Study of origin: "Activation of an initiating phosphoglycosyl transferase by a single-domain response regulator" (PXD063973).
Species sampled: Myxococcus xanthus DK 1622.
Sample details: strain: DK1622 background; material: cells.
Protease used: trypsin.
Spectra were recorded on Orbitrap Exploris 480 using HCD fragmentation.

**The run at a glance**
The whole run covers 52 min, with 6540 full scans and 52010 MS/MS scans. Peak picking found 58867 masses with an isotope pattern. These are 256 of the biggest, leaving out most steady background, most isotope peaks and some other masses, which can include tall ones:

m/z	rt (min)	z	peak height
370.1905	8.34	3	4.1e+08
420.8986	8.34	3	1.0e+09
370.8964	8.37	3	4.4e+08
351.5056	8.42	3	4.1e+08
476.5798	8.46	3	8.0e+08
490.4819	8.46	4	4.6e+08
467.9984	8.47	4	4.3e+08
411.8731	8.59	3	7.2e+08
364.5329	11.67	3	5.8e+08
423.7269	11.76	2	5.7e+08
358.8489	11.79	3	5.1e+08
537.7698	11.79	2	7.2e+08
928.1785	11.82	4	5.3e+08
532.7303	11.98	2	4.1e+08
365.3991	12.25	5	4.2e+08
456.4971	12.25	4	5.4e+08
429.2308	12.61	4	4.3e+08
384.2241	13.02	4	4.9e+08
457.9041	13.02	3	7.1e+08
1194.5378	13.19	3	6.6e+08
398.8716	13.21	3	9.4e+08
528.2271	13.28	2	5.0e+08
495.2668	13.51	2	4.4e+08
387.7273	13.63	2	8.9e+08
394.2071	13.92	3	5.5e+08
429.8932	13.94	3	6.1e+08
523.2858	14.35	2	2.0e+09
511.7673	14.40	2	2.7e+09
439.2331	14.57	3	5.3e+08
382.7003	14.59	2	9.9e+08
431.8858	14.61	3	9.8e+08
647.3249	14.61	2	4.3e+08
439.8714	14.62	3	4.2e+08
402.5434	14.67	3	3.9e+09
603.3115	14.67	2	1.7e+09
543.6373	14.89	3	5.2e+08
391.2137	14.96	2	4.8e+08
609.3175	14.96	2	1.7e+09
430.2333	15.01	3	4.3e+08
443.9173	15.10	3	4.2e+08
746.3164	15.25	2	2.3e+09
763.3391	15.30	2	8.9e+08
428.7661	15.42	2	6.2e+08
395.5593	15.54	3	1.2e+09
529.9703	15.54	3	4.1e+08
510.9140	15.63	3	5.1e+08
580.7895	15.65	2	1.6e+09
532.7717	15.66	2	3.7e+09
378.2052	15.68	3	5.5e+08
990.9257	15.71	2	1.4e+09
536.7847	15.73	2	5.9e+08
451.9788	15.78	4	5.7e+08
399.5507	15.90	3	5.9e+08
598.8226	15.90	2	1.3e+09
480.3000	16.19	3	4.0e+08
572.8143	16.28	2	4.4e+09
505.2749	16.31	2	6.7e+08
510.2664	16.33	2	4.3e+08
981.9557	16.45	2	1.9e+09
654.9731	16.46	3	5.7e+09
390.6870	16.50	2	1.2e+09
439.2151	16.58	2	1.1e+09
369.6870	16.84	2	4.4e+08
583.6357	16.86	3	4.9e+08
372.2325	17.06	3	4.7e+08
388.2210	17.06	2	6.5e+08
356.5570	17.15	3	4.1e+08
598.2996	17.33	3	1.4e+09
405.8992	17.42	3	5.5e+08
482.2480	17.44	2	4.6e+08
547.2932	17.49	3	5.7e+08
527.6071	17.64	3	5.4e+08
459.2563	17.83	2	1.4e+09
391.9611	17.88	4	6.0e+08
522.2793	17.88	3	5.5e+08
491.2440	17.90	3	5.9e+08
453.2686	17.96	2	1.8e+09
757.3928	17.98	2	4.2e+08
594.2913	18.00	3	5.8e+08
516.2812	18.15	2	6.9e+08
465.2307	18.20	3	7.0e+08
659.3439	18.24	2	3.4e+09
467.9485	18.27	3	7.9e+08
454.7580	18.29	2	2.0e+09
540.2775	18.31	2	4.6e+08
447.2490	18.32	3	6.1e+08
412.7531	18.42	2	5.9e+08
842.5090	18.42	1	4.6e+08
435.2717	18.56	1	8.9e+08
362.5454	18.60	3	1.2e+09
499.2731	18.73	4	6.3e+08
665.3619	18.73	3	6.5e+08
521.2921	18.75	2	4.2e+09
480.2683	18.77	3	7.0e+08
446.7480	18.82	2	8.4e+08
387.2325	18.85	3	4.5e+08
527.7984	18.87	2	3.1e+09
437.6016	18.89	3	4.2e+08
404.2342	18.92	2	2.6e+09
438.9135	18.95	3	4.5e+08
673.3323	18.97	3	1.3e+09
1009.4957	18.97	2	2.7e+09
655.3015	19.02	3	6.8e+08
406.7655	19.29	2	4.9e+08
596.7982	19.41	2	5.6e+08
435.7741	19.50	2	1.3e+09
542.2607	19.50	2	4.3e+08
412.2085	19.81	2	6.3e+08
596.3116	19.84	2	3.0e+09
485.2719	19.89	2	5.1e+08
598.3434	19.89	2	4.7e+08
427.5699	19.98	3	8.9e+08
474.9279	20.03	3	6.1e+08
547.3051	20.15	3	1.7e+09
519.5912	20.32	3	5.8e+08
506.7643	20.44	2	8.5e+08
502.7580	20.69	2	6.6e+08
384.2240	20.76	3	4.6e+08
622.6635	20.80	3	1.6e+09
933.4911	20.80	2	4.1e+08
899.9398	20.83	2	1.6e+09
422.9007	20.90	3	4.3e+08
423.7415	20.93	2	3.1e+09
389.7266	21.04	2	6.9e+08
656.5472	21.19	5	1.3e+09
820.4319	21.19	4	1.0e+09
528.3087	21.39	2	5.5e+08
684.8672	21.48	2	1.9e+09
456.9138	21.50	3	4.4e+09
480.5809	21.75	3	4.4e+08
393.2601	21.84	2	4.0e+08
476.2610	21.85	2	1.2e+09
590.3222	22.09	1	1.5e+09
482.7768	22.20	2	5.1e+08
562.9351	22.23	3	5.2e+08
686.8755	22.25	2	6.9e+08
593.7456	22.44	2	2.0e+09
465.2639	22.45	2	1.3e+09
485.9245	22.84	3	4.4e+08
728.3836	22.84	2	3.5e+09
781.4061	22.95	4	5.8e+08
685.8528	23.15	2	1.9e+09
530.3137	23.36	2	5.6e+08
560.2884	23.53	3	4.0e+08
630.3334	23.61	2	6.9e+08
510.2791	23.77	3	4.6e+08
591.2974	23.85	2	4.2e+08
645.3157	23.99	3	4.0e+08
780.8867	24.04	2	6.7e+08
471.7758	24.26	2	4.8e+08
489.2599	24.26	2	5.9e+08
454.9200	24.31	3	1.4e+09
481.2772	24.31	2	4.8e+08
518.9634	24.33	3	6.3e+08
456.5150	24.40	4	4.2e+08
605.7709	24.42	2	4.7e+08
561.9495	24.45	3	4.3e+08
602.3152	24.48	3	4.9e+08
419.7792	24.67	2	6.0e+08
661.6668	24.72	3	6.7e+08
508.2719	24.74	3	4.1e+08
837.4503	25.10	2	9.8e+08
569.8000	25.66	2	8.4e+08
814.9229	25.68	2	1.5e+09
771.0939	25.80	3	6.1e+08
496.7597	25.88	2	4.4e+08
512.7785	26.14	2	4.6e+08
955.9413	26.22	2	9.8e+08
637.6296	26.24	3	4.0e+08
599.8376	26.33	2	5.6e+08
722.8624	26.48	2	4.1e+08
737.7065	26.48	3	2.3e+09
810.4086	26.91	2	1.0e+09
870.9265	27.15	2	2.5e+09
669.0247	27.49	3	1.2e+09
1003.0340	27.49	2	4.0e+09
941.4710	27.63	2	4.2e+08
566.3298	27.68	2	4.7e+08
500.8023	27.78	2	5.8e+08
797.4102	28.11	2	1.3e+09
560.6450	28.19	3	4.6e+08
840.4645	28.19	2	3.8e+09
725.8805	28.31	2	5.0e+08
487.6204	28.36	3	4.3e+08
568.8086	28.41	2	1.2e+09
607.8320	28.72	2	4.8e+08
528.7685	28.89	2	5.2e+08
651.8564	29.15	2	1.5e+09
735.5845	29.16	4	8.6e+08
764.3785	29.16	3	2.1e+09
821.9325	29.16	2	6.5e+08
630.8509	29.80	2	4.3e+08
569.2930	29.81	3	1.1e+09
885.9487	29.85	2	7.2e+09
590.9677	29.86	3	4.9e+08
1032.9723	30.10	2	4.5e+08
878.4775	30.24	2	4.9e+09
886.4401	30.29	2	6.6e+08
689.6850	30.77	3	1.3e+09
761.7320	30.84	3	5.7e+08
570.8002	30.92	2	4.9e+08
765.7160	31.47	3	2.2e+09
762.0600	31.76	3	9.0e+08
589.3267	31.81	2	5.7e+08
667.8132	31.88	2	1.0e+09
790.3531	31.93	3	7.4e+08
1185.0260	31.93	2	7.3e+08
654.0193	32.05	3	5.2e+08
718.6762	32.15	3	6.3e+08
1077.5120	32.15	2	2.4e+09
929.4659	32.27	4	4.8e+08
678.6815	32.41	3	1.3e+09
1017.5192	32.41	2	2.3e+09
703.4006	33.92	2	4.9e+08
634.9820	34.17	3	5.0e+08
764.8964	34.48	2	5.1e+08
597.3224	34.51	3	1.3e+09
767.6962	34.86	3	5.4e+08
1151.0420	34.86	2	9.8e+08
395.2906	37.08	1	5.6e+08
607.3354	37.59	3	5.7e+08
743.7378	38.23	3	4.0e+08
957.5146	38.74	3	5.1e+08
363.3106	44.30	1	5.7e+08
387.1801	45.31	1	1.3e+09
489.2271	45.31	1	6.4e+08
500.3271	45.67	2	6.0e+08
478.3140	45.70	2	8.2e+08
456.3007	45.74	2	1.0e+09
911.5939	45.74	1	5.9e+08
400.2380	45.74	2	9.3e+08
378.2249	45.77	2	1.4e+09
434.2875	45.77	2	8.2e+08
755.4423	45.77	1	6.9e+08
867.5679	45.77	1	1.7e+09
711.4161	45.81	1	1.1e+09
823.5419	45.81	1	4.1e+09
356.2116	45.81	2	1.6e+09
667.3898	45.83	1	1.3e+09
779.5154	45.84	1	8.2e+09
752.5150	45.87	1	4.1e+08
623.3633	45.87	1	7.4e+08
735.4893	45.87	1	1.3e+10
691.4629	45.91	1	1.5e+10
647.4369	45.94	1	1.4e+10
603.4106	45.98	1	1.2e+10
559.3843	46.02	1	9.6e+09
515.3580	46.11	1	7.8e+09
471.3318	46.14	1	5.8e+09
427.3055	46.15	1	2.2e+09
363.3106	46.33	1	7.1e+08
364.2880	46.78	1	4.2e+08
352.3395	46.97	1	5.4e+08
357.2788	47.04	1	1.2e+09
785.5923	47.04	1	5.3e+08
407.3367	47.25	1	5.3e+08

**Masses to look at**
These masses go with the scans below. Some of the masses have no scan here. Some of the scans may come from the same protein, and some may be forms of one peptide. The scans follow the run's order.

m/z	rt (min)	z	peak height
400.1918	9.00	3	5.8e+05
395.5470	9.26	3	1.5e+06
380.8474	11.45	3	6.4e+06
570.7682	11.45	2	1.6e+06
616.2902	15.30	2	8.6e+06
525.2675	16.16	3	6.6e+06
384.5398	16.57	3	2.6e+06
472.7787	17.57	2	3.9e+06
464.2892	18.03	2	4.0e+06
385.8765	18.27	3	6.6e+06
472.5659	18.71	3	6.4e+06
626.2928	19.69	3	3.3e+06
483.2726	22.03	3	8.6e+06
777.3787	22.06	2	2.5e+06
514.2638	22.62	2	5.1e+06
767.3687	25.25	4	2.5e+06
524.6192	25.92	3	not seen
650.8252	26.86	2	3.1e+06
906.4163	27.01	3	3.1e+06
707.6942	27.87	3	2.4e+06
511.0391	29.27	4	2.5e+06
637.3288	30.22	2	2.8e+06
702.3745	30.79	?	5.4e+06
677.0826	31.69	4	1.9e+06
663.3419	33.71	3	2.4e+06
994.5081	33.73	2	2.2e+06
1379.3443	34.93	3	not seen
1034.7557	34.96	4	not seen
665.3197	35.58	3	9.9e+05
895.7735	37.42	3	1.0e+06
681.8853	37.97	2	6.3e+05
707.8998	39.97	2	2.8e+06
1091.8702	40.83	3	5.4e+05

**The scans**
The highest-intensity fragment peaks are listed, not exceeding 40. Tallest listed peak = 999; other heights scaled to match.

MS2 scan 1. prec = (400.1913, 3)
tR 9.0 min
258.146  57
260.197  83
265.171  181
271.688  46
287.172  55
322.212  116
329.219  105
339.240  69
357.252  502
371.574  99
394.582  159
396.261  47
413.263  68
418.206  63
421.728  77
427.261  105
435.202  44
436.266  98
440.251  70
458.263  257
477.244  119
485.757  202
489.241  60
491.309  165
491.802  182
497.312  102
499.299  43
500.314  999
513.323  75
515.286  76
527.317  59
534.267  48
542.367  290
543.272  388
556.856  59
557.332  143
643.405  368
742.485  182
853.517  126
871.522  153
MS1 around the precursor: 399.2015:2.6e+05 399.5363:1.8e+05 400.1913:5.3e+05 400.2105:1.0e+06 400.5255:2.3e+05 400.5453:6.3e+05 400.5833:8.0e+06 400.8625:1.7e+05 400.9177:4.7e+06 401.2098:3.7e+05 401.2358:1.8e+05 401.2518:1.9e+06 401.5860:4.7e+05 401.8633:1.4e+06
Interpreted peaks:
418.206	y3+
489.241	y4+
Assignment: AHPFQEAQDR
Estimated confidence: 60%

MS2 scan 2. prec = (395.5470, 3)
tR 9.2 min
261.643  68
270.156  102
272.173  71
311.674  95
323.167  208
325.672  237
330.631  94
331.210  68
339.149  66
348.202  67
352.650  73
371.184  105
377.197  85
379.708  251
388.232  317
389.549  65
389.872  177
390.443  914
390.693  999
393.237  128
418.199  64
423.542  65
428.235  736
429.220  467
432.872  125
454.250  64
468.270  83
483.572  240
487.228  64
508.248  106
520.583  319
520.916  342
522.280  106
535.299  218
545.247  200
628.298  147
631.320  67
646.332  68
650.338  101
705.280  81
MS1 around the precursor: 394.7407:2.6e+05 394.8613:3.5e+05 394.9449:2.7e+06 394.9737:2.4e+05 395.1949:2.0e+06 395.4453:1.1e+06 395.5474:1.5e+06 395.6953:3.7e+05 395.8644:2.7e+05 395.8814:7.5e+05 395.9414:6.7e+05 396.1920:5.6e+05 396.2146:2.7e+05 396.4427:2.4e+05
Interpreted peaks:
261.643	b4++
325.672	b5++
331.210	y3+
388.232	y4+
389.549	prec-H2O+++
389.872	prec-NH3+++
390.693	b6-NH3++
393.237	b3+
522.280	b4+
535.299	y5+
646.332	y6-NH3+
650.338	b5+
Assignment: VRHEQFGVGR
Estimated confidence: 99%

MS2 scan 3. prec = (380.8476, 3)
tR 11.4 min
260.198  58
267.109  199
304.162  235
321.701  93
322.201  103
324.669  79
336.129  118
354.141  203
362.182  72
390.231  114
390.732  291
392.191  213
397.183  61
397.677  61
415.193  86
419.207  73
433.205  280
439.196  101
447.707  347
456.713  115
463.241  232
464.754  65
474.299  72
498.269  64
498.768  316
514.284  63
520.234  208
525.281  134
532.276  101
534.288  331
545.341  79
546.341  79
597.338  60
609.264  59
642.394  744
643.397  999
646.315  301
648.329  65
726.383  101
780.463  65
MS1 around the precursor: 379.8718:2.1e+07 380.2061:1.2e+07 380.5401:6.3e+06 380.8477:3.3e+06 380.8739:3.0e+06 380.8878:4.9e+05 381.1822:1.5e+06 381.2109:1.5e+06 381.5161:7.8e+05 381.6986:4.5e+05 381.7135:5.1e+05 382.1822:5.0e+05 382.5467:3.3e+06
Interpreted peaks:
304.162	y2+
392.191	y6++
415.193	y3-H2O+
433.205	y3+
447.707	y7-H2O++
456.713	y7++
532.276	y4+
609.264	b5+
646.315	y5+
Assignment: DLEHNVEER
Estimated confidence: 99%

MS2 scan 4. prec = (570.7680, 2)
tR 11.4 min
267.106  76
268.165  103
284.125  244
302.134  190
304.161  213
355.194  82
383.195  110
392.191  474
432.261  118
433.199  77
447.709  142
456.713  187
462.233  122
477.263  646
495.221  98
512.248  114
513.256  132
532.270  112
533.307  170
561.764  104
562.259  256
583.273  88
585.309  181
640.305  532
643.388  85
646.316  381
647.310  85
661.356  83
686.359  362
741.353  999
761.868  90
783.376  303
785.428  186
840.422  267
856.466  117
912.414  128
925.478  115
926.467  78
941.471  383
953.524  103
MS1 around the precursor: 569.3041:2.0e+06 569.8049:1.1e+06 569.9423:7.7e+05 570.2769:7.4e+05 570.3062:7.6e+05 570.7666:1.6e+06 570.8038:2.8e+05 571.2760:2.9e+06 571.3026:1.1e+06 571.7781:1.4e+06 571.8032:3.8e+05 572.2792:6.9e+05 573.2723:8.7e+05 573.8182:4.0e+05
Same neutral mass as scan 3, at another charge and at about the same time. Recurring here: that scan's y2+, y3+, y4+, y5+, y6++ and y7++.
Interpreted peaks:
304.161	y2+
392.191	y6++
433.199	y3+
447.709	y7-H2O++
456.713	y7++
495.221	b4+
513.256	y8++
532.270	y4+
561.764	prec-H2O++
562.259	prec-NH3++
646.316	y5+
783.376	y6+
912.414	y7+
Assignment: DLEHNVEER
Estimated confidence: 99%
Probably mixed in: AETVTGASYSR (2+), giving b3+ 302.134, y4+ 512.248, y6+ 640.305, y7+ 741.353, y8+ 840.422, y9+ 941.471

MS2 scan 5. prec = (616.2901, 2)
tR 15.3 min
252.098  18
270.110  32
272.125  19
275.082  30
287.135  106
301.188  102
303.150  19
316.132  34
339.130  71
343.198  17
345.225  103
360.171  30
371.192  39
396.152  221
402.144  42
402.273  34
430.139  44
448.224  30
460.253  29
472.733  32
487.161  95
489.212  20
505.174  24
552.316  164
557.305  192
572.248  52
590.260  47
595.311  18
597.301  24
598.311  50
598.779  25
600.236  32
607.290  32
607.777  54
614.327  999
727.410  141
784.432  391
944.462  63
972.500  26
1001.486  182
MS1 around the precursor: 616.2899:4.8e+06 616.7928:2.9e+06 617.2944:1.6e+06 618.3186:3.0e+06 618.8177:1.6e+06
Interpreted peaks:
270.110	b3-H2O+
275.082	internal GC[+57.0215]G
345.225	y3+
430.139	b4-H2O+
460.253	y4+
472.733	y9++
487.161	b5-H2O+
505.174	b5+
557.305	y5+
597.301	y6-NH3+
607.290	prec-H2O++
607.777	prec-NH3++
614.327	y6+
727.410	y7+
784.432	y8+
944.462	y9+
1001.486	y10+
Assignment: ETGC[+57.0215]GIGPDVAR
Estimated confidence: 99%

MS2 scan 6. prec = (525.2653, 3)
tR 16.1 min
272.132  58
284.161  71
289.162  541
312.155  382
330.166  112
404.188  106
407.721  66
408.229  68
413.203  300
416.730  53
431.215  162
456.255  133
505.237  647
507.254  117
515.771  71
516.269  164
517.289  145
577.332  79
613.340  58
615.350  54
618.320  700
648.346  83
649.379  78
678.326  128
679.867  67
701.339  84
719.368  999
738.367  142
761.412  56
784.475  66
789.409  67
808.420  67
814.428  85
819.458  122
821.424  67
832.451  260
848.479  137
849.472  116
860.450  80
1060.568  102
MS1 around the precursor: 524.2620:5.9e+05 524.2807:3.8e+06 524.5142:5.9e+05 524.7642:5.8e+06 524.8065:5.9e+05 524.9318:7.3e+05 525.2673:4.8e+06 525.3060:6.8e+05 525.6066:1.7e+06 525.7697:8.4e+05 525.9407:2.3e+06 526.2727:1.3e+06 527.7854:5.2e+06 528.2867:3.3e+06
Interpreted peaks:
456.255	b4+
Assignment: RAIDIHEGEAFDAK picked at isotope +2
Estimated confidence: 45%
Close rivals: SAASQTLAQPLDESR (5%)

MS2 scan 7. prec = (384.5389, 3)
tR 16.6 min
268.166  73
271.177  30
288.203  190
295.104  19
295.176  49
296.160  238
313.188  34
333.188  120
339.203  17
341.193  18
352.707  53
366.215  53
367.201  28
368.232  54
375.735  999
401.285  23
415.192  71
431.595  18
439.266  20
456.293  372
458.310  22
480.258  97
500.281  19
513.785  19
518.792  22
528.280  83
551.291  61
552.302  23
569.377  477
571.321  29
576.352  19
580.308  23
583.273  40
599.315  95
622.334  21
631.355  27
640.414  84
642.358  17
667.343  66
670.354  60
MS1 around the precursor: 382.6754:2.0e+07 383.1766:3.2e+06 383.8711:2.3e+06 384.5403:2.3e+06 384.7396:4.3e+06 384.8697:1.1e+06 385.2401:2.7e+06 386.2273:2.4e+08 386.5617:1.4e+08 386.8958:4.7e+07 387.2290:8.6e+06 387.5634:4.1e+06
Interpreted peaks:
333.188	y3+
415.192	b3+
480.258	y4+
500.281	a4+
528.280	b4+
551.291	y5+
571.321	a5+
599.315	b5+
622.334	y6+
642.358	a6+
670.354	b6+
Assignment: REELAAFGTR picked at isotope +2
Estimated confidence: 98%

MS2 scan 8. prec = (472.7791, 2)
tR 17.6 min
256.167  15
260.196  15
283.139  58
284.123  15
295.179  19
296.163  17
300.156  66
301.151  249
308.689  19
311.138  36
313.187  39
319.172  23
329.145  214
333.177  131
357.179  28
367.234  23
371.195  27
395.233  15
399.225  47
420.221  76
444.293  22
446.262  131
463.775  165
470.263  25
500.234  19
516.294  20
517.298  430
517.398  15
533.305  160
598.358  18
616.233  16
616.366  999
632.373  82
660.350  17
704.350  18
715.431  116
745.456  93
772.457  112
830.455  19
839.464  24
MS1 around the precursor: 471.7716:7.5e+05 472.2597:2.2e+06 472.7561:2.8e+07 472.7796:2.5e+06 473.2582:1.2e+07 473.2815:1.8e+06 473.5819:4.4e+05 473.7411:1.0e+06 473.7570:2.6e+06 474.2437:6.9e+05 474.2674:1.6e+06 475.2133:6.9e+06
Interpreted peaks:
295.179	b3-H2O+
296.163	b3-NH3+
313.187	b3+
319.172	y3+
395.233	b4-NH3+
420.221	y4+
463.775	prec-H2O++
533.305	y5+
632.373	y6+
745.456	y7+
Assignment: QALVLTGSR
Estimated confidence: 99%
Probably mixed in: DGGVVALDAK (2+), giving b4+ 329.145, y3+ 333.177, y4+ 446.262, y5+ 517.298, y6+ 616.366, y7+ 715.431, y8+ 772.457

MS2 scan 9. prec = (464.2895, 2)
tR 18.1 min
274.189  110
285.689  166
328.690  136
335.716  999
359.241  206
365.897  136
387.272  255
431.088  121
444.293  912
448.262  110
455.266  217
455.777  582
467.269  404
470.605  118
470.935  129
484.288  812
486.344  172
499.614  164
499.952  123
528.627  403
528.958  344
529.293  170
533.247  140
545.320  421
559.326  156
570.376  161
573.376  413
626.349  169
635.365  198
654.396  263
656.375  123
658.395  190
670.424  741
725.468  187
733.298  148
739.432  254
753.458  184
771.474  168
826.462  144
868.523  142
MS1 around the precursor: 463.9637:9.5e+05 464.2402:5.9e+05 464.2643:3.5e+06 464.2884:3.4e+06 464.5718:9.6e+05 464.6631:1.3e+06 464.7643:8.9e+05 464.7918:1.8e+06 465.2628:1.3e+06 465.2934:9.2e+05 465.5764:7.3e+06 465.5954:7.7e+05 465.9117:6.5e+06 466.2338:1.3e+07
Interpreted peaks:
274.189	y2+
444.293	y4+
455.777	prec-NH3++
467.269	b4-NH3+
484.288	b4+
559.326	y5+
654.396	b6+
658.395	y6+
725.468	a7+
753.458	b7+
771.474	y7+
Assignment: RLVDLGVR
Estimated confidence: 99%

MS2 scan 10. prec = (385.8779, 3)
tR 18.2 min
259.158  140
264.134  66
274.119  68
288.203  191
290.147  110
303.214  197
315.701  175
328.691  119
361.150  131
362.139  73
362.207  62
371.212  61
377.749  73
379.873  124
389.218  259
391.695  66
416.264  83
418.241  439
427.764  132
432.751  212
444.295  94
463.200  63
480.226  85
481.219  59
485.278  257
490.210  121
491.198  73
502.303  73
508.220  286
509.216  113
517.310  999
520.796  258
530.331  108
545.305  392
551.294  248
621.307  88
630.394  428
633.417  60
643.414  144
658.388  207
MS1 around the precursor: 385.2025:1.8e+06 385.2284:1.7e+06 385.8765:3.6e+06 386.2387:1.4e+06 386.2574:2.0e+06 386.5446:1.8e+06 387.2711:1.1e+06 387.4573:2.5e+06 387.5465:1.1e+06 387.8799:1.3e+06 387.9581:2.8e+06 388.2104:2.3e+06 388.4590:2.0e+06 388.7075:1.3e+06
Interpreted peaks:
259.158	y4++
264.134	a2+
274.119	b2-H2O+
303.214	y2+
315.701	y5++
361.150	b3-H2O+
362.139	b3-NH3+
379.873	prec-H2O+++
418.241	y3+
432.751	y7++
508.220	b4-H2O+
517.310	y4+
621.307	b5-H2O+
630.394	y5+
Assignment: QYSFIVDRK
Estimated confidence: 99%

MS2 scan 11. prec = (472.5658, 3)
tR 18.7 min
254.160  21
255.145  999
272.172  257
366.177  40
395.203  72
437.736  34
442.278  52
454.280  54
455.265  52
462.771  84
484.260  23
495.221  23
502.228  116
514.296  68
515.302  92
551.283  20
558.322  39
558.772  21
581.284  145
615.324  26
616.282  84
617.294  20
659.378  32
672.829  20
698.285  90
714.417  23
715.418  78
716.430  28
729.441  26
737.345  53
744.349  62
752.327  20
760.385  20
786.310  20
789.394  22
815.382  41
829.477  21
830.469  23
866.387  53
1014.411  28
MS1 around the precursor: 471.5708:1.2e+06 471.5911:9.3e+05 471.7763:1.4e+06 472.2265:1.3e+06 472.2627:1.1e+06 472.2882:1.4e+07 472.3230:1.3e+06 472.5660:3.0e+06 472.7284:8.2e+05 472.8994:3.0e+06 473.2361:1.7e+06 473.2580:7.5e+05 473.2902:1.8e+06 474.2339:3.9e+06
Interpreted peaks:
502.228	y9++
551.283	y5+
558.772	y10++
616.282	y11++
672.829	y12++
737.345	y7+
866.387	y8+
Assignment: AIDIHEGEAFDAK
Estimated confidence: 90%

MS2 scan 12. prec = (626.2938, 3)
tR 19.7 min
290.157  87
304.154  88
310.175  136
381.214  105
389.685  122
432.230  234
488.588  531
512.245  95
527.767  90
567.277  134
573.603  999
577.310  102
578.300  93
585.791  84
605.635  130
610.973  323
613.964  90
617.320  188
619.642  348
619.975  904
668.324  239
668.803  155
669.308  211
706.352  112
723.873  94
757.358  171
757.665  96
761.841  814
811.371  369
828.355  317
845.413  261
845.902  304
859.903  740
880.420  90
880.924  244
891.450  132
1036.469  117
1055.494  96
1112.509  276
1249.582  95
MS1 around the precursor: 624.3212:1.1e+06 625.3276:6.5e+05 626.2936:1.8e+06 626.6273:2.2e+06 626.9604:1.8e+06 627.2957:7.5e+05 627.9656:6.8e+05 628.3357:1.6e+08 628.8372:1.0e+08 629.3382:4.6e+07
Interpreted peaks:
310.175	y2+
381.214	y3+
567.277	y5+
573.603	y16+++
668.324	y6+
668.803	y13++
669.308	y13++ 13C
761.841	y14++
811.371	y15++
828.355	y7+
859.903	y16++
1055.494	y10+
1112.509	y11+
1249.582	y12+
Assignment: GTPVWSHGGGLC[+57.0215]TGEAYK
Estimated confidence: 99%

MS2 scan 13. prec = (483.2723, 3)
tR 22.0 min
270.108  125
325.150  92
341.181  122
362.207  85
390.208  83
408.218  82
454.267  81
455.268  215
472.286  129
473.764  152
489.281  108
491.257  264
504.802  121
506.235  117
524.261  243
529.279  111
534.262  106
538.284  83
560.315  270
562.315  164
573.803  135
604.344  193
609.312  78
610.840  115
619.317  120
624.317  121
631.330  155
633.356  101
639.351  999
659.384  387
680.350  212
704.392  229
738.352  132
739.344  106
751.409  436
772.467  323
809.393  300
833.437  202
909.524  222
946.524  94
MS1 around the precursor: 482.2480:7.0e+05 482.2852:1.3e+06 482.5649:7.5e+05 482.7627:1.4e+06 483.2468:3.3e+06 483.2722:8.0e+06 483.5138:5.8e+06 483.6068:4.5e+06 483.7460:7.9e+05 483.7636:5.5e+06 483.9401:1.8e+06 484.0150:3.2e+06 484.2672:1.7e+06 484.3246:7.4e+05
Interpreted peaks:
270.108	internal GPD
455.268	y9++
489.281	y5+
504.802	y10++
560.315	y6+
562.315	y11++
610.840	y12++
639.351	y13++
659.384	y7+
772.467	y8+
909.524	y9+
Assignment: AVGPDVHLVASGGLR
Estimated confidence: 99%

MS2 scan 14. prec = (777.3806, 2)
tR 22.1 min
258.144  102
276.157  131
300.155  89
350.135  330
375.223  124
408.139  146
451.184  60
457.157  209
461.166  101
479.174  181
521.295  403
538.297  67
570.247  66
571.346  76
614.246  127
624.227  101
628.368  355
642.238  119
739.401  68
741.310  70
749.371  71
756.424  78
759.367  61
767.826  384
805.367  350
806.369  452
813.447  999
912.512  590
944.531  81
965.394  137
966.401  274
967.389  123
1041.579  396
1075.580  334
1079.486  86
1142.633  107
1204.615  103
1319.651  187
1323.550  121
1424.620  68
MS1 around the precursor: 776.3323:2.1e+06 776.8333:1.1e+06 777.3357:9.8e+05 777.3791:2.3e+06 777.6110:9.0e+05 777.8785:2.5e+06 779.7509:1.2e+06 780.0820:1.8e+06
Interpreted peaks:
258.144	y2-H2O+
276.157	y2+
350.135	b3+
375.223	y3+
408.139	internal DEY
451.184	a4+
461.166	b4-H2O+
479.174	b4+
538.297	y10++
571.346	y5+
614.246	a5+
624.227	b5-H2O+
628.368	y6+
642.238	b5+
739.401	y7-NH3+
741.310	b6+
756.424	y7+
813.447	y8+
912.512	y9+
965.394	b9-H2O+
1075.580	y10+
1204.615	y11+
1319.651	y12+
Assignment: SFDEYVGQGPVVEK
Estimated confidence: 99%
Probably mixed in: IADITPPAPAAAPPPR (2+), giving b3+ 300.155, y10+ 944.531, y11+ 1041.579, y12+ 1142.633

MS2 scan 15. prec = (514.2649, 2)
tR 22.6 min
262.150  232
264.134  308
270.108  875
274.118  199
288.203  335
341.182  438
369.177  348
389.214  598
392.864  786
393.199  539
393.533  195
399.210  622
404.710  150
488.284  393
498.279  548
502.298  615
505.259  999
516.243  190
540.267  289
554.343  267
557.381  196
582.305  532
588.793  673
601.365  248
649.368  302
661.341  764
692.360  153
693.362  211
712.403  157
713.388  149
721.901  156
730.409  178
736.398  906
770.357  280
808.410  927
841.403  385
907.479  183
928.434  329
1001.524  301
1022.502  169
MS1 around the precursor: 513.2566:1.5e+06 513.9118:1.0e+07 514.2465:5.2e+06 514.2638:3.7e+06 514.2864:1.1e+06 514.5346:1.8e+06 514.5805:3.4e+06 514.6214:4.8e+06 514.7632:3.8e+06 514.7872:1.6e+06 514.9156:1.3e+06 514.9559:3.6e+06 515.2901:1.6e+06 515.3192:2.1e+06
Interpreted peaks:
264.134	a2+
274.118	b2-H2O+
389.214	y3+
502.298	y4+
505.259	prec-H2O++
649.368	y5+
736.398	y6+
Assignment: QYSFIVDR
Estimated confidence: 99%
Probably mixed in: EAYPGDVFYVHSR (3+), giving y2+ 262.150, y3+ 399.210, y4+ 498.279, y5+ 661.341, y6+ 808.410, y7+ 907.479, y8+ 1022.502

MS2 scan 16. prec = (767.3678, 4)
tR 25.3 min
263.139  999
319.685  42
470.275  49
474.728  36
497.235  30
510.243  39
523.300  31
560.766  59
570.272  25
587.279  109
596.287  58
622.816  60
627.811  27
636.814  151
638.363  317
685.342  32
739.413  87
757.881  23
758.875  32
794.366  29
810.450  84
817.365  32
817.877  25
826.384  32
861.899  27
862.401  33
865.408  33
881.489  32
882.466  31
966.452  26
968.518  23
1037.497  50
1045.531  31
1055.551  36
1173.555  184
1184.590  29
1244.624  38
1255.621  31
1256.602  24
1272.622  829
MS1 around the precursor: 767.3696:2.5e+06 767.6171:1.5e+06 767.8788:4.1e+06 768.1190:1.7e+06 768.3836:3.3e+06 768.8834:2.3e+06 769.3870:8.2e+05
Interpreted peaks: no assignments
Assignment: no confident match

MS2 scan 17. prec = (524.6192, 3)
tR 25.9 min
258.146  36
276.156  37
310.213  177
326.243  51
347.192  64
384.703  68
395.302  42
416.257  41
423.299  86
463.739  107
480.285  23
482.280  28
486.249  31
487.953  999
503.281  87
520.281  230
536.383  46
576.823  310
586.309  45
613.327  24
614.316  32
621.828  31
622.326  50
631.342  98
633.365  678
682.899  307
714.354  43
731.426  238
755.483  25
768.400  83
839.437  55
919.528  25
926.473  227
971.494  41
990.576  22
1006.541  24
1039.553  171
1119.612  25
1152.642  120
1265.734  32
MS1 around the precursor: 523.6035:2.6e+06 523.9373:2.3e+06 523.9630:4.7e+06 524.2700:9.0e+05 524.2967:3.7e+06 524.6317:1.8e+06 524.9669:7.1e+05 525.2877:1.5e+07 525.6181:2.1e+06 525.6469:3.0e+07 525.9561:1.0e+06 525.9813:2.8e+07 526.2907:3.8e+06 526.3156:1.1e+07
Interpreted peaks: no assignments
Assignment: not identified

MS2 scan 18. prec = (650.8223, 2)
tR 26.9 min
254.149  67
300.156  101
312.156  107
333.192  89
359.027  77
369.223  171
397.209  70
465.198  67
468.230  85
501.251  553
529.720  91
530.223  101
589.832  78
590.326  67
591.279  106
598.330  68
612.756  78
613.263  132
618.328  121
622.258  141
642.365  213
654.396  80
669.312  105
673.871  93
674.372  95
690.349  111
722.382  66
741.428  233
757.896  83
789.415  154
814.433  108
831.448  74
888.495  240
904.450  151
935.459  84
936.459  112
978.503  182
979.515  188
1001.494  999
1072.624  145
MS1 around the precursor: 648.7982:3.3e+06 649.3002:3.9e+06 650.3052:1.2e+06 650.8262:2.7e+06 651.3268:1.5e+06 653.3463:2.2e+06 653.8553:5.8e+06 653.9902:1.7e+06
Interpreted peaks:
300.156	b3+
312.156	internal VPD
333.192	y2+
397.209	b4+
501.251	y8++
591.279	y4+
669.312	internal PDVVEE
690.349	y5+
789.415	y6+
904.450	y7+
1001.494	y8+
Assignment: EAVPDVVEEWK
Estimated confidence: 99%

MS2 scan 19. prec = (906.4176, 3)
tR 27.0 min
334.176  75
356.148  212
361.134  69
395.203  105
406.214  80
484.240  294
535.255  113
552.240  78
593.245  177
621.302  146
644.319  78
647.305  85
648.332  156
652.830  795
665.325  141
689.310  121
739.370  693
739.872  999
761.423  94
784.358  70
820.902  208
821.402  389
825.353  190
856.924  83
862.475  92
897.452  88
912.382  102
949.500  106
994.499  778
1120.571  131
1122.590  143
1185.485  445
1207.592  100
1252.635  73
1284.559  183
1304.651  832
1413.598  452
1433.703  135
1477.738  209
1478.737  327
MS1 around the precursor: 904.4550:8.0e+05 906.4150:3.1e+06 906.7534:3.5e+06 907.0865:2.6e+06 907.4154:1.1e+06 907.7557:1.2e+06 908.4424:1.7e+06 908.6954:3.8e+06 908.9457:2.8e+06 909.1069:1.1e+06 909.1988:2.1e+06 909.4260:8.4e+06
Interpreted peaks:
361.134	internal STGD
406.214	y3+
535.255	y4+
552.240	b5+
593.245	b11++
644.319	y12-NH3++
647.305	b6-H2O+
648.332	y5+
652.830	y12++
665.325	b6+
761.423	y6+
825.353	b7+
862.475	y7+
912.382	b8+
949.500	y8+
1120.571	y10+
1185.485	b11+
1207.592	y11+
1284.559	b12+
1304.651	y12+
1413.598	b13+
1433.703	y13+
Assignment: DAHLDLC[+57.0215]STGDVEPSGNSTLLEC[+57.0215]VK
Estimated confidence: 99%

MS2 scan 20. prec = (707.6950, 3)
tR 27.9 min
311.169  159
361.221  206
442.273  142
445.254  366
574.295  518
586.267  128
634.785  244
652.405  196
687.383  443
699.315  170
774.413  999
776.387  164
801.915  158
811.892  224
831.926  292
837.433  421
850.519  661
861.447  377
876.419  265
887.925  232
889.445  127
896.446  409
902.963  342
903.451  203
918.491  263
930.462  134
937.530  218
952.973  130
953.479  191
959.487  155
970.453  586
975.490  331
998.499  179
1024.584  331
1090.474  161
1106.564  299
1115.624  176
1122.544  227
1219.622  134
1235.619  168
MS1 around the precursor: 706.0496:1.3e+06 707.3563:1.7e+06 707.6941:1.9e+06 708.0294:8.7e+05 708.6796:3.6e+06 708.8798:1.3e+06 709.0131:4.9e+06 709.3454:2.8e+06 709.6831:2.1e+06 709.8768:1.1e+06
Interpreted peaks:
311.169	b4-H2O+
445.254	y4+
574.295	y5+
687.383	y6+
774.413	y7+
831.926	y15++
861.447	y8+
887.925	y16-NH3++
896.446	y16++
952.973	y17++
953.479	y17++ 13C
975.490	y9+
998.499	b10+
1122.544	y10+
1235.619	y11+
Assignment: GASLEDPSKLFNSSLEGNVR picked at isotope +1
Estimated confidence: 99%

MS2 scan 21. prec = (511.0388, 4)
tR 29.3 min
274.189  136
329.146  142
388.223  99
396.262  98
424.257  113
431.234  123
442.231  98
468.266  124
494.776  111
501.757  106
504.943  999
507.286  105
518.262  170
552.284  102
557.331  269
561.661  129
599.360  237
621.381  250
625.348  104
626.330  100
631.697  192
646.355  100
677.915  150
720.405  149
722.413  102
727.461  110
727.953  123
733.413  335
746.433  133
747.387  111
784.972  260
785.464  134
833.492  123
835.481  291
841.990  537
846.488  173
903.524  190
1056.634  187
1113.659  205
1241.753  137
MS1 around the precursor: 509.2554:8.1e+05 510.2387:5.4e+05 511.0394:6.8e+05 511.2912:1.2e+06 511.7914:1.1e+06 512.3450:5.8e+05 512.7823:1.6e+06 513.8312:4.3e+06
Interpreted peaks:
329.146	internal NDV
396.262	internal IKGP
442.231	internal LNDV
557.331	y10++
561.661	y15+++
599.360	y16+++
621.381	y11++
646.355	b12-NH3++
677.915	y12++
727.461	y13++
733.413	y6+
784.972	y14++
841.990	y15++
846.488	y7+
1056.634	y9+
1113.659	y10+
1241.753	y11+
Assignment: MNLNDVIKGPLITEKLDK
Estimated confidence: 99%

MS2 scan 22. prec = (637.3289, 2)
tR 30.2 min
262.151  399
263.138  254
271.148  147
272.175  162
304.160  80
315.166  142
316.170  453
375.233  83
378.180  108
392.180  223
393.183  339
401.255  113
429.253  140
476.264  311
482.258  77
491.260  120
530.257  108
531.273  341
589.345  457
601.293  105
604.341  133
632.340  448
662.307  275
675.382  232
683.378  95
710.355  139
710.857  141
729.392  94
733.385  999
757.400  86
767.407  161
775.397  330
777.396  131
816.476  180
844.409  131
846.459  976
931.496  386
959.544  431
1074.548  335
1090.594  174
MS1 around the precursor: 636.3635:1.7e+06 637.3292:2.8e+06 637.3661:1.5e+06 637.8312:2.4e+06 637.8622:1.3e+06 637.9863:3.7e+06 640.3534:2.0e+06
Interpreted peaks:
272.175	y2+
476.264	y4+
589.345	y5+
816.476	y7+
931.496	y8+
Assignment: GADVDNILGFPR
Estimated confidence: 90%

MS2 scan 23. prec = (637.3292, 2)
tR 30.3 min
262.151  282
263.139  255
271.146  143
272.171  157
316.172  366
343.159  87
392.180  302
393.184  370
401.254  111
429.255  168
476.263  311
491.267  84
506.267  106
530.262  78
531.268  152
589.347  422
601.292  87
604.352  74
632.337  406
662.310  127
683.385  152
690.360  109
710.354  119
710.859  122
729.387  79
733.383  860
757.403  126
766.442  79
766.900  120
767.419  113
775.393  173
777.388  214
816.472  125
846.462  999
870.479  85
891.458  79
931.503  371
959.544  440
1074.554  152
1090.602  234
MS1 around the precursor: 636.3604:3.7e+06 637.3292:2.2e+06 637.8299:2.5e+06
The same precursor as scan 22 and at about the same time. The peaks in common include scan 22's y2+, y4+, y5+, y7+ and y8+.
Interpreted peaks:
272.171	y2+
343.159	b4+
476.263	y4+
589.347	y5+
816.472	y7+
931.503	y8+
Assignment: GADVDNILGFPR
Estimated confidence: 90%

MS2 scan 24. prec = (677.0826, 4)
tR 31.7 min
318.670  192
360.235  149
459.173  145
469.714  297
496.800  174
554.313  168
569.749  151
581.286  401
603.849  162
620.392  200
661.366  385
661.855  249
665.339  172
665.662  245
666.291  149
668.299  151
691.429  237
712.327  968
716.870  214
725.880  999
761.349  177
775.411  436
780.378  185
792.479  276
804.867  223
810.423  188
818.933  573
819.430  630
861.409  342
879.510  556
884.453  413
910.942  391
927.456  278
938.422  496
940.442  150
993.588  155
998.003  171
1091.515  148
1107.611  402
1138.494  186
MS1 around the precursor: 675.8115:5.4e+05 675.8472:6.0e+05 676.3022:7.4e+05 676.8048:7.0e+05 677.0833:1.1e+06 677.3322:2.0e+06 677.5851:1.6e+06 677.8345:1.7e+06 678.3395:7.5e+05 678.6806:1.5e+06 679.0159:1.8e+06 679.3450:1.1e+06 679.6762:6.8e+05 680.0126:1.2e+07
Interpreted peaks:
360.235	y3+
459.173	internal EDVD
469.714	b8++
496.800	y9++
554.313	y10++
569.749	b10-H2O++
581.286	b5+
603.849	y11++
620.392	y5+
661.366	y12++
665.339	y18+++
691.429	y6+
712.327	b6+
716.870	y13-H2O++
725.880	y13++
775.411	y14++
792.479	y7+
810.423	y15-NH3++
818.933	y15++
819.430	y15++ 13C
879.510	y8+
884.453	y16++
938.422	b8+
940.442	y17-NH3++
1107.611	y10+
1138.494	b10-H2O+
Assignment: LVHC[+57.0215]AMPEMSVEDVDLSTAFLGKR
Estimated confidence: 99%

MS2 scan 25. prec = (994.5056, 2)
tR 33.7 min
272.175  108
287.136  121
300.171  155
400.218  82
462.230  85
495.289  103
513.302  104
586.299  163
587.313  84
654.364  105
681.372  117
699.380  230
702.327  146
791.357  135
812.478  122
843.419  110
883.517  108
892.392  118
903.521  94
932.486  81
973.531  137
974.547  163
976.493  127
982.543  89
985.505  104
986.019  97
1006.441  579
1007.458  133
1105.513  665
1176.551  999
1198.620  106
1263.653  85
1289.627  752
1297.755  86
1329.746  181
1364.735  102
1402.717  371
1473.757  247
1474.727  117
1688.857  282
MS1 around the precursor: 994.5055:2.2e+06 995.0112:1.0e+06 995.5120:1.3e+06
Interpreted peaks:
272.175	a2+
287.136	internal SQA
300.171	b2+
400.218	internal SQAL
462.230	y4+
586.299	b5+
681.372	b6-H2O+
699.380	b6+
791.357	y7+
812.478	b7+
883.517	b8+
892.392	y8+
985.505	prec-H2O++
1006.441	y9+
1105.513	y10+
1176.551	y11+
1289.627	y12+
1402.717	y13+
1473.757	y14+
1688.857	y16+
Assignment: LWSQALLAVNTAEEEASR
Estimated confidence: 99%

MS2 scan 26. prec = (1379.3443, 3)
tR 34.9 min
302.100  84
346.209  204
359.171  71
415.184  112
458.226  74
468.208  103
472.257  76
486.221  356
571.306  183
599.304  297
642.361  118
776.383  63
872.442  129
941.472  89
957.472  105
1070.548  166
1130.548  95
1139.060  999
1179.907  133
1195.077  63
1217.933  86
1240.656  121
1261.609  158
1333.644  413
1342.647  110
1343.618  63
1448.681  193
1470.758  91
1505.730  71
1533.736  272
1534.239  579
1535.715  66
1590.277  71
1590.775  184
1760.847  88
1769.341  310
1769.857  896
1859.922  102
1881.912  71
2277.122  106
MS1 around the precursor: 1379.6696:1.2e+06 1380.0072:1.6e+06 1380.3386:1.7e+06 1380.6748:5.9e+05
Interpreted peaks:
302.100	internal N[+0.9840]GE
346.209	y4+
359.171	internal PNF
415.184	internal LN[+0.9840]GE
458.226	a5+
468.208	b5-H2O+
472.257	internal IPNF
486.221	b5+
599.304	b6+
642.361	internal PNFIGI
776.383	y8+
941.472	y18++
957.472	b9+
1070.548	b10+
1130.548	y22-NH3++
1139.060	y22++
1195.077	y23-NH3++
1240.656	b12+
1333.644	y25++
1342.647	y13+
1448.681	y27++
1470.758	b14+
1533.736	y29++
1534.239	y29++ 13C
1590.277	y30++
1590.775	y30++ 13C
1760.847	y33-NH3++
1769.341	y33++
1769.857	y33++ 13C
1859.922	b17+
1881.912	y18+
2277.122	y22+
Assignment: ALN[+0.9840]GEIPNFIGITEPYEPPNSPEVTIHSNVESVEDGAAK
Estimated confidence: 85%

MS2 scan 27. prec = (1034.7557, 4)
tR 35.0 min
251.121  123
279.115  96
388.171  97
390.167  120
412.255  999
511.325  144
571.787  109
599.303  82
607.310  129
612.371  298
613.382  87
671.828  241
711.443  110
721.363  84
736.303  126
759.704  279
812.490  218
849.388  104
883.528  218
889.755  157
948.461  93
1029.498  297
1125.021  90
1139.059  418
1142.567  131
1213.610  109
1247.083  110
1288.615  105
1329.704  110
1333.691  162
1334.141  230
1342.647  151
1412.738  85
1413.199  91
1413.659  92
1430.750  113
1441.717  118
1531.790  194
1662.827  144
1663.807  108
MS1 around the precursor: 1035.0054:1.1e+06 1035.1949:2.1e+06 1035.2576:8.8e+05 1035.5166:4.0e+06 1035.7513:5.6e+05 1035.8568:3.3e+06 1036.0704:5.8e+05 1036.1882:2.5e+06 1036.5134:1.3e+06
The same neutral mass as scan 26, in a different charge state and at about the same time. Recurring here: that scan's b6+, y13+ and y22++.
Interpreted peaks:
599.303	b6+
671.828	y13++
759.704	y22+++
1139.059	y22++
1342.647	y13+
1663.807	y31++
Assignment: ALN[+0.9840]GEIPNFIGITEPYEPPNSPEVTIHSNVESVEDGAAK
Estimated confidence: 50%

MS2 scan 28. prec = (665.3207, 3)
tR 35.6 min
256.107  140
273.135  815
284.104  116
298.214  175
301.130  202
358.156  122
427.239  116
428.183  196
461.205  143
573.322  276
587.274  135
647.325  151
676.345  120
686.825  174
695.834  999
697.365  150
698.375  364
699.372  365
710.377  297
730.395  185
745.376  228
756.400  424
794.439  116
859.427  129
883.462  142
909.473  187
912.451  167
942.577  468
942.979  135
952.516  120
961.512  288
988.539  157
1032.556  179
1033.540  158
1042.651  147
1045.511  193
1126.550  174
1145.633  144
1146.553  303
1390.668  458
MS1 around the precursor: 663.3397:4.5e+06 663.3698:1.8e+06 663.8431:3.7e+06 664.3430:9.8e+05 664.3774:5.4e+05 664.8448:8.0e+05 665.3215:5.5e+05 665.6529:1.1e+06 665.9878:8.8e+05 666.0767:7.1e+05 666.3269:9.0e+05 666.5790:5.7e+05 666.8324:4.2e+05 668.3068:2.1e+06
Interpreted peaks:
273.135	a2+
284.104	b2-NH3+
301.130	b2+
358.156	b3+
461.205	internal PFTD
587.274	b5-NH3+
647.325	y11++
686.825	y12-H2O++
695.834	y12++
730.395	y6+
745.376	y13++
859.427	y7+
912.451	y8-H2O+
1045.511	y9+
1146.553	y10+
1390.668	y12+
Assignment: NWGFVPFTDAEFDHLAK
Estimated confidence: 99%

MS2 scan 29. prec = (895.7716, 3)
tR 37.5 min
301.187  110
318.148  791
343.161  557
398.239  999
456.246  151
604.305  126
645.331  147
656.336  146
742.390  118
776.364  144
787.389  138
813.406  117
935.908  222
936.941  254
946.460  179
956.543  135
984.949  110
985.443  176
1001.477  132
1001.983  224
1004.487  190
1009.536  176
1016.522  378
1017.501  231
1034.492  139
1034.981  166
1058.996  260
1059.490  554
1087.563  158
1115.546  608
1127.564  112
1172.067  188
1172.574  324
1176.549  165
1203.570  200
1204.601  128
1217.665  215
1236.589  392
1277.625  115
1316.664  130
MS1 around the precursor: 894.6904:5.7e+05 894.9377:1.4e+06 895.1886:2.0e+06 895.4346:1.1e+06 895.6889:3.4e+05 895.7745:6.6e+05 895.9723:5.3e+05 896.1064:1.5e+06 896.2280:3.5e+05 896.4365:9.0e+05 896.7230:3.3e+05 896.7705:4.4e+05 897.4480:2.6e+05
Interpreted peaks:
343.161	b3+
456.246	b4+
604.305	y5+
776.364	y7+
787.389	y15++
813.406	b7+
936.941	y18++
946.460	y9+
1001.477	y19++
1001.983	y19++ 13C
1017.501	y10+
1058.996	y20++
1059.490	y20++ 13C
1115.546	y21++
1172.067	y22++
1172.574	y22++ 13C
1203.570	y11+
1236.589	y23++
1277.625	y24-NH3++
1316.664	y12+
Assignment: NVEILDEGELGEALWAGLGDGKEDR
Estimated confidence: 99%

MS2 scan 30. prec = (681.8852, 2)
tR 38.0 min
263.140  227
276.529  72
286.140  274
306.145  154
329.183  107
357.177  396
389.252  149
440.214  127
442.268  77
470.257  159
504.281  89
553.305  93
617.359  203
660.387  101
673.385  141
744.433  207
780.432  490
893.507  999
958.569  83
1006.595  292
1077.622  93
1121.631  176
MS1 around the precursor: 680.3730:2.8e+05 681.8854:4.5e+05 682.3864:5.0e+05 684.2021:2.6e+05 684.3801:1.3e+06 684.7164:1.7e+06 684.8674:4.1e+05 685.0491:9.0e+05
Interpreted peaks:
286.140	b3+
329.183	a4+
357.177	b4+
389.252	y3+
442.268	a5+
470.257	b5+
504.281	y4+
617.359	y5+
673.385	prec-NH3++
780.432	y6+
893.507	y7+
1006.595	y8+
1077.622	y9+
Assignment: GLDAILYLDTLR
Estimated confidence: 99%

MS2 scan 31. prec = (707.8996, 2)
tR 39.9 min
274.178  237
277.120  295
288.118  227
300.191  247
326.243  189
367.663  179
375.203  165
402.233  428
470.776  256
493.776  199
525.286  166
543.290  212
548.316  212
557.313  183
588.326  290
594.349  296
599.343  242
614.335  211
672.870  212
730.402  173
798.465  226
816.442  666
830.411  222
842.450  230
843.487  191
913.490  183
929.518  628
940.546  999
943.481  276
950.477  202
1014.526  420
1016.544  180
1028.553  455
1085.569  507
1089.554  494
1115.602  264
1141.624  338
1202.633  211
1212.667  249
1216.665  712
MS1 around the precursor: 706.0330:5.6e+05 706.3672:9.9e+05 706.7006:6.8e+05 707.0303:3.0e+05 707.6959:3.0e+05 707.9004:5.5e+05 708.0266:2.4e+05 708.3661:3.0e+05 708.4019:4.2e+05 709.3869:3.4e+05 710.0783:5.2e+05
Interpreted peaks:
274.178	y3+
288.118	internal TGE
300.191	b3+
599.343	b6+
798.465	y7-H2O+
842.450	b8+
1028.553	b9+
1115.602	y10+
1141.624	b10+
1212.667	b11+
1216.665	y11+
Assignment: VVTGELKDWLAAL
Estimated confidence: 99%

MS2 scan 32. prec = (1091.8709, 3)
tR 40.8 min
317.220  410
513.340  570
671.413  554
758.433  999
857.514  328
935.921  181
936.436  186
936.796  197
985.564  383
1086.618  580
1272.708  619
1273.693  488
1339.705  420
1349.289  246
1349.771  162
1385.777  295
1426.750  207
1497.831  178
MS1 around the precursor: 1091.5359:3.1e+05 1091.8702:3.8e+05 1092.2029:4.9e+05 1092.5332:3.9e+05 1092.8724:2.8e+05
Interpreted peaks:
317.220	y3+
513.340	y5+
671.413	y7+
758.433	y8+
857.514	y9+
985.564	y10+
1086.618	y11+
1272.708	y12+
1385.777	y13+
Assignment: AEYTLSGSASDADGNALTYLWTQVSGTPVAVK picked at isotope +1
Estimated confidence: 70%
Close rivals: AAYTLSGSASDEDGDALTYLWTQVSGTPVAVK (20%)

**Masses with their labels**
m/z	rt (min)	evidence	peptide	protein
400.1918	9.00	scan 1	AHPFQEAQDR (uncertain)	Peptidase, M36 (Fungalysin) family (Q1D6G9), if the peptide is right
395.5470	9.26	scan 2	VRHEQFGVGR	pcrA
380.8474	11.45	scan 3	DLEHNVEER	Phasin family protein (Q1D7U0)
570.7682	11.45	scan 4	DLEHNVEER	Phasin family protein (Q1D7U0)
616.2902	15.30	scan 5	ETGC[+57.0215]GIGPDVAR	fni
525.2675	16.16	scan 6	RAIDIHEGEAFDAK picked at isotope +2 (only a guess)	YdhG-like domain-containing protein (Q1D1C0), if the peptide is right
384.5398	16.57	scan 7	REELAAFGTR picked at isotope +2	Phasin family protein (Q1D7U0)
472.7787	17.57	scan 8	QALVLTGSR	fni
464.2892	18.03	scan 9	RLVDLGVR	fni
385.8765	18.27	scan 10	QYSFIVDRK	rplW
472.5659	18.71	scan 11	AIDIHEGEAFDAK	YdhG-like domain-containing protein (Q1D1C0)
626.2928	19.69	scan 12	GTPVWSHGGGLC[+57.0215]TGEAYK	YdhG-like domain-containing protein (Q1D1C0)
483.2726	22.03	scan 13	AVGPDVHLVASGGLR	fni
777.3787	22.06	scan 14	SFDEYVGQGPVVEK	ruvB
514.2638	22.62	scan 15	QYSFIVDR	rplW
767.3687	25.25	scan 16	unassigned	-
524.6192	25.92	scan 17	unassigned	-
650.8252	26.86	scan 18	EAVPDVVEEWK	YdhG-like domain-containing protein (Q1D1C0)
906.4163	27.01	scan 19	DAHLDLC[+57.0215]STGDVEPSGNSTLLEC[+57.0215]VK	fni
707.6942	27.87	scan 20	GASLEDPSKLFNSSLEGNVR picked at isotope +1	YdhG-like domain-containing protein (Q1D1C0)
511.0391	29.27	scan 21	MNLNDVIKGPLITEKLDK	rplW
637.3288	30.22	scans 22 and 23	GADVDNILGFPR	pcrA
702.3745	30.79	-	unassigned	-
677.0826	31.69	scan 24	LVHC[+57.0215]AMPEMSVEDVDLSTAFLGKR	fni
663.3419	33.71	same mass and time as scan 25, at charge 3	LWSQALLAVNTAEEEASR	Phasin family protein (Q1D7U0)
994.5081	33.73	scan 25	LWSQALLAVNTAEEEASR	Phasin family protein (Q1D7U0)
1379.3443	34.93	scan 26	ALN[+0.9840]GEIPNFIGITEPYEPPNSPEVTIHSNVESVEDGAAK	Adenylyl-sulfate kinase (Q1D531)
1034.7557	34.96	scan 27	ALN[+0.9840]GEIPNFIGITEPYEPPNSPEVTIHSNVESVEDGAAK (uncertain)	Adenylyl-sulfate kinase (Q1D531), if the peptide is right
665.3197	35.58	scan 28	NWGFVPFTDAEFDHLAK	N-acetyltransferase domain-containing protein (Q1D5Z4)
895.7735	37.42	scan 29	NVEILDEGELGEALWAGLGDGKEDR	Adenylyl-sulfate kinase (Q1D531)
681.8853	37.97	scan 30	GLDAILYLDTLR	N-acetyltransferase domain-containing protein (Q1D5Z4)
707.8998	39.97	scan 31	VVTGELKDWLAAL	fni
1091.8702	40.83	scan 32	AEYTLSGSASDADGNALTYLWTQVSGTPVAVK picked at isotope +1 (uncertain)	-

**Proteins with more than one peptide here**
- Scans 2, 22 and 23: 2 peptides of DNA 3'-5' helicase (pcrA, Q1DC55). These scans cover residues 263-274 and 740-749 of its 783 residues.
- Scans 3, 4, 7 and 25: 3 peptides of Phasin family protein (MXAN_3080, Q1D7U0). These scans cover residues 21-38, 71-79 and 92-101 of its 116 residues.
- Scans 5, 8, 9, 13, 19, 24 and 31: 7 peptides of Isopentenyl-diphosphate delta-isomerase (fni, Q1D2E7). These scans cover residues 11-59, 193-212, 260-274, 321-329 and 340-352 of its 352 residues.
- Scans 10, 15 and 21: 3 peptides of Large ribosomal subunit protein uL23 (rplW, Q1D773). These scans cover residues 1-18 and 25-33 of its 97 residues.
- Scans 11, 12, 18 and 20: 4 peptides of YdhG-like domain-containing protein (MXAN_5406, Q1D1C0). These scans cover residues 40-50, 53-70, 80-99 and 101-113 of its 137 residues. Scan 6 may belong here too.
- Scans 26 and 29: 2 peptides of Adenylyl-sulfate kinase (MXAN_4064, Q1D531). These scans cover residues 36-60 and 127-165 of its 257 residues. Scan 27 may belong here too.
- Scans 28 and 30: 2 peptides of N-acetyltransferase domain-containing protein (MXAN_3747, Q1D5Z4). These scans cover residues 241-257 and 335-346 of its 390 residues.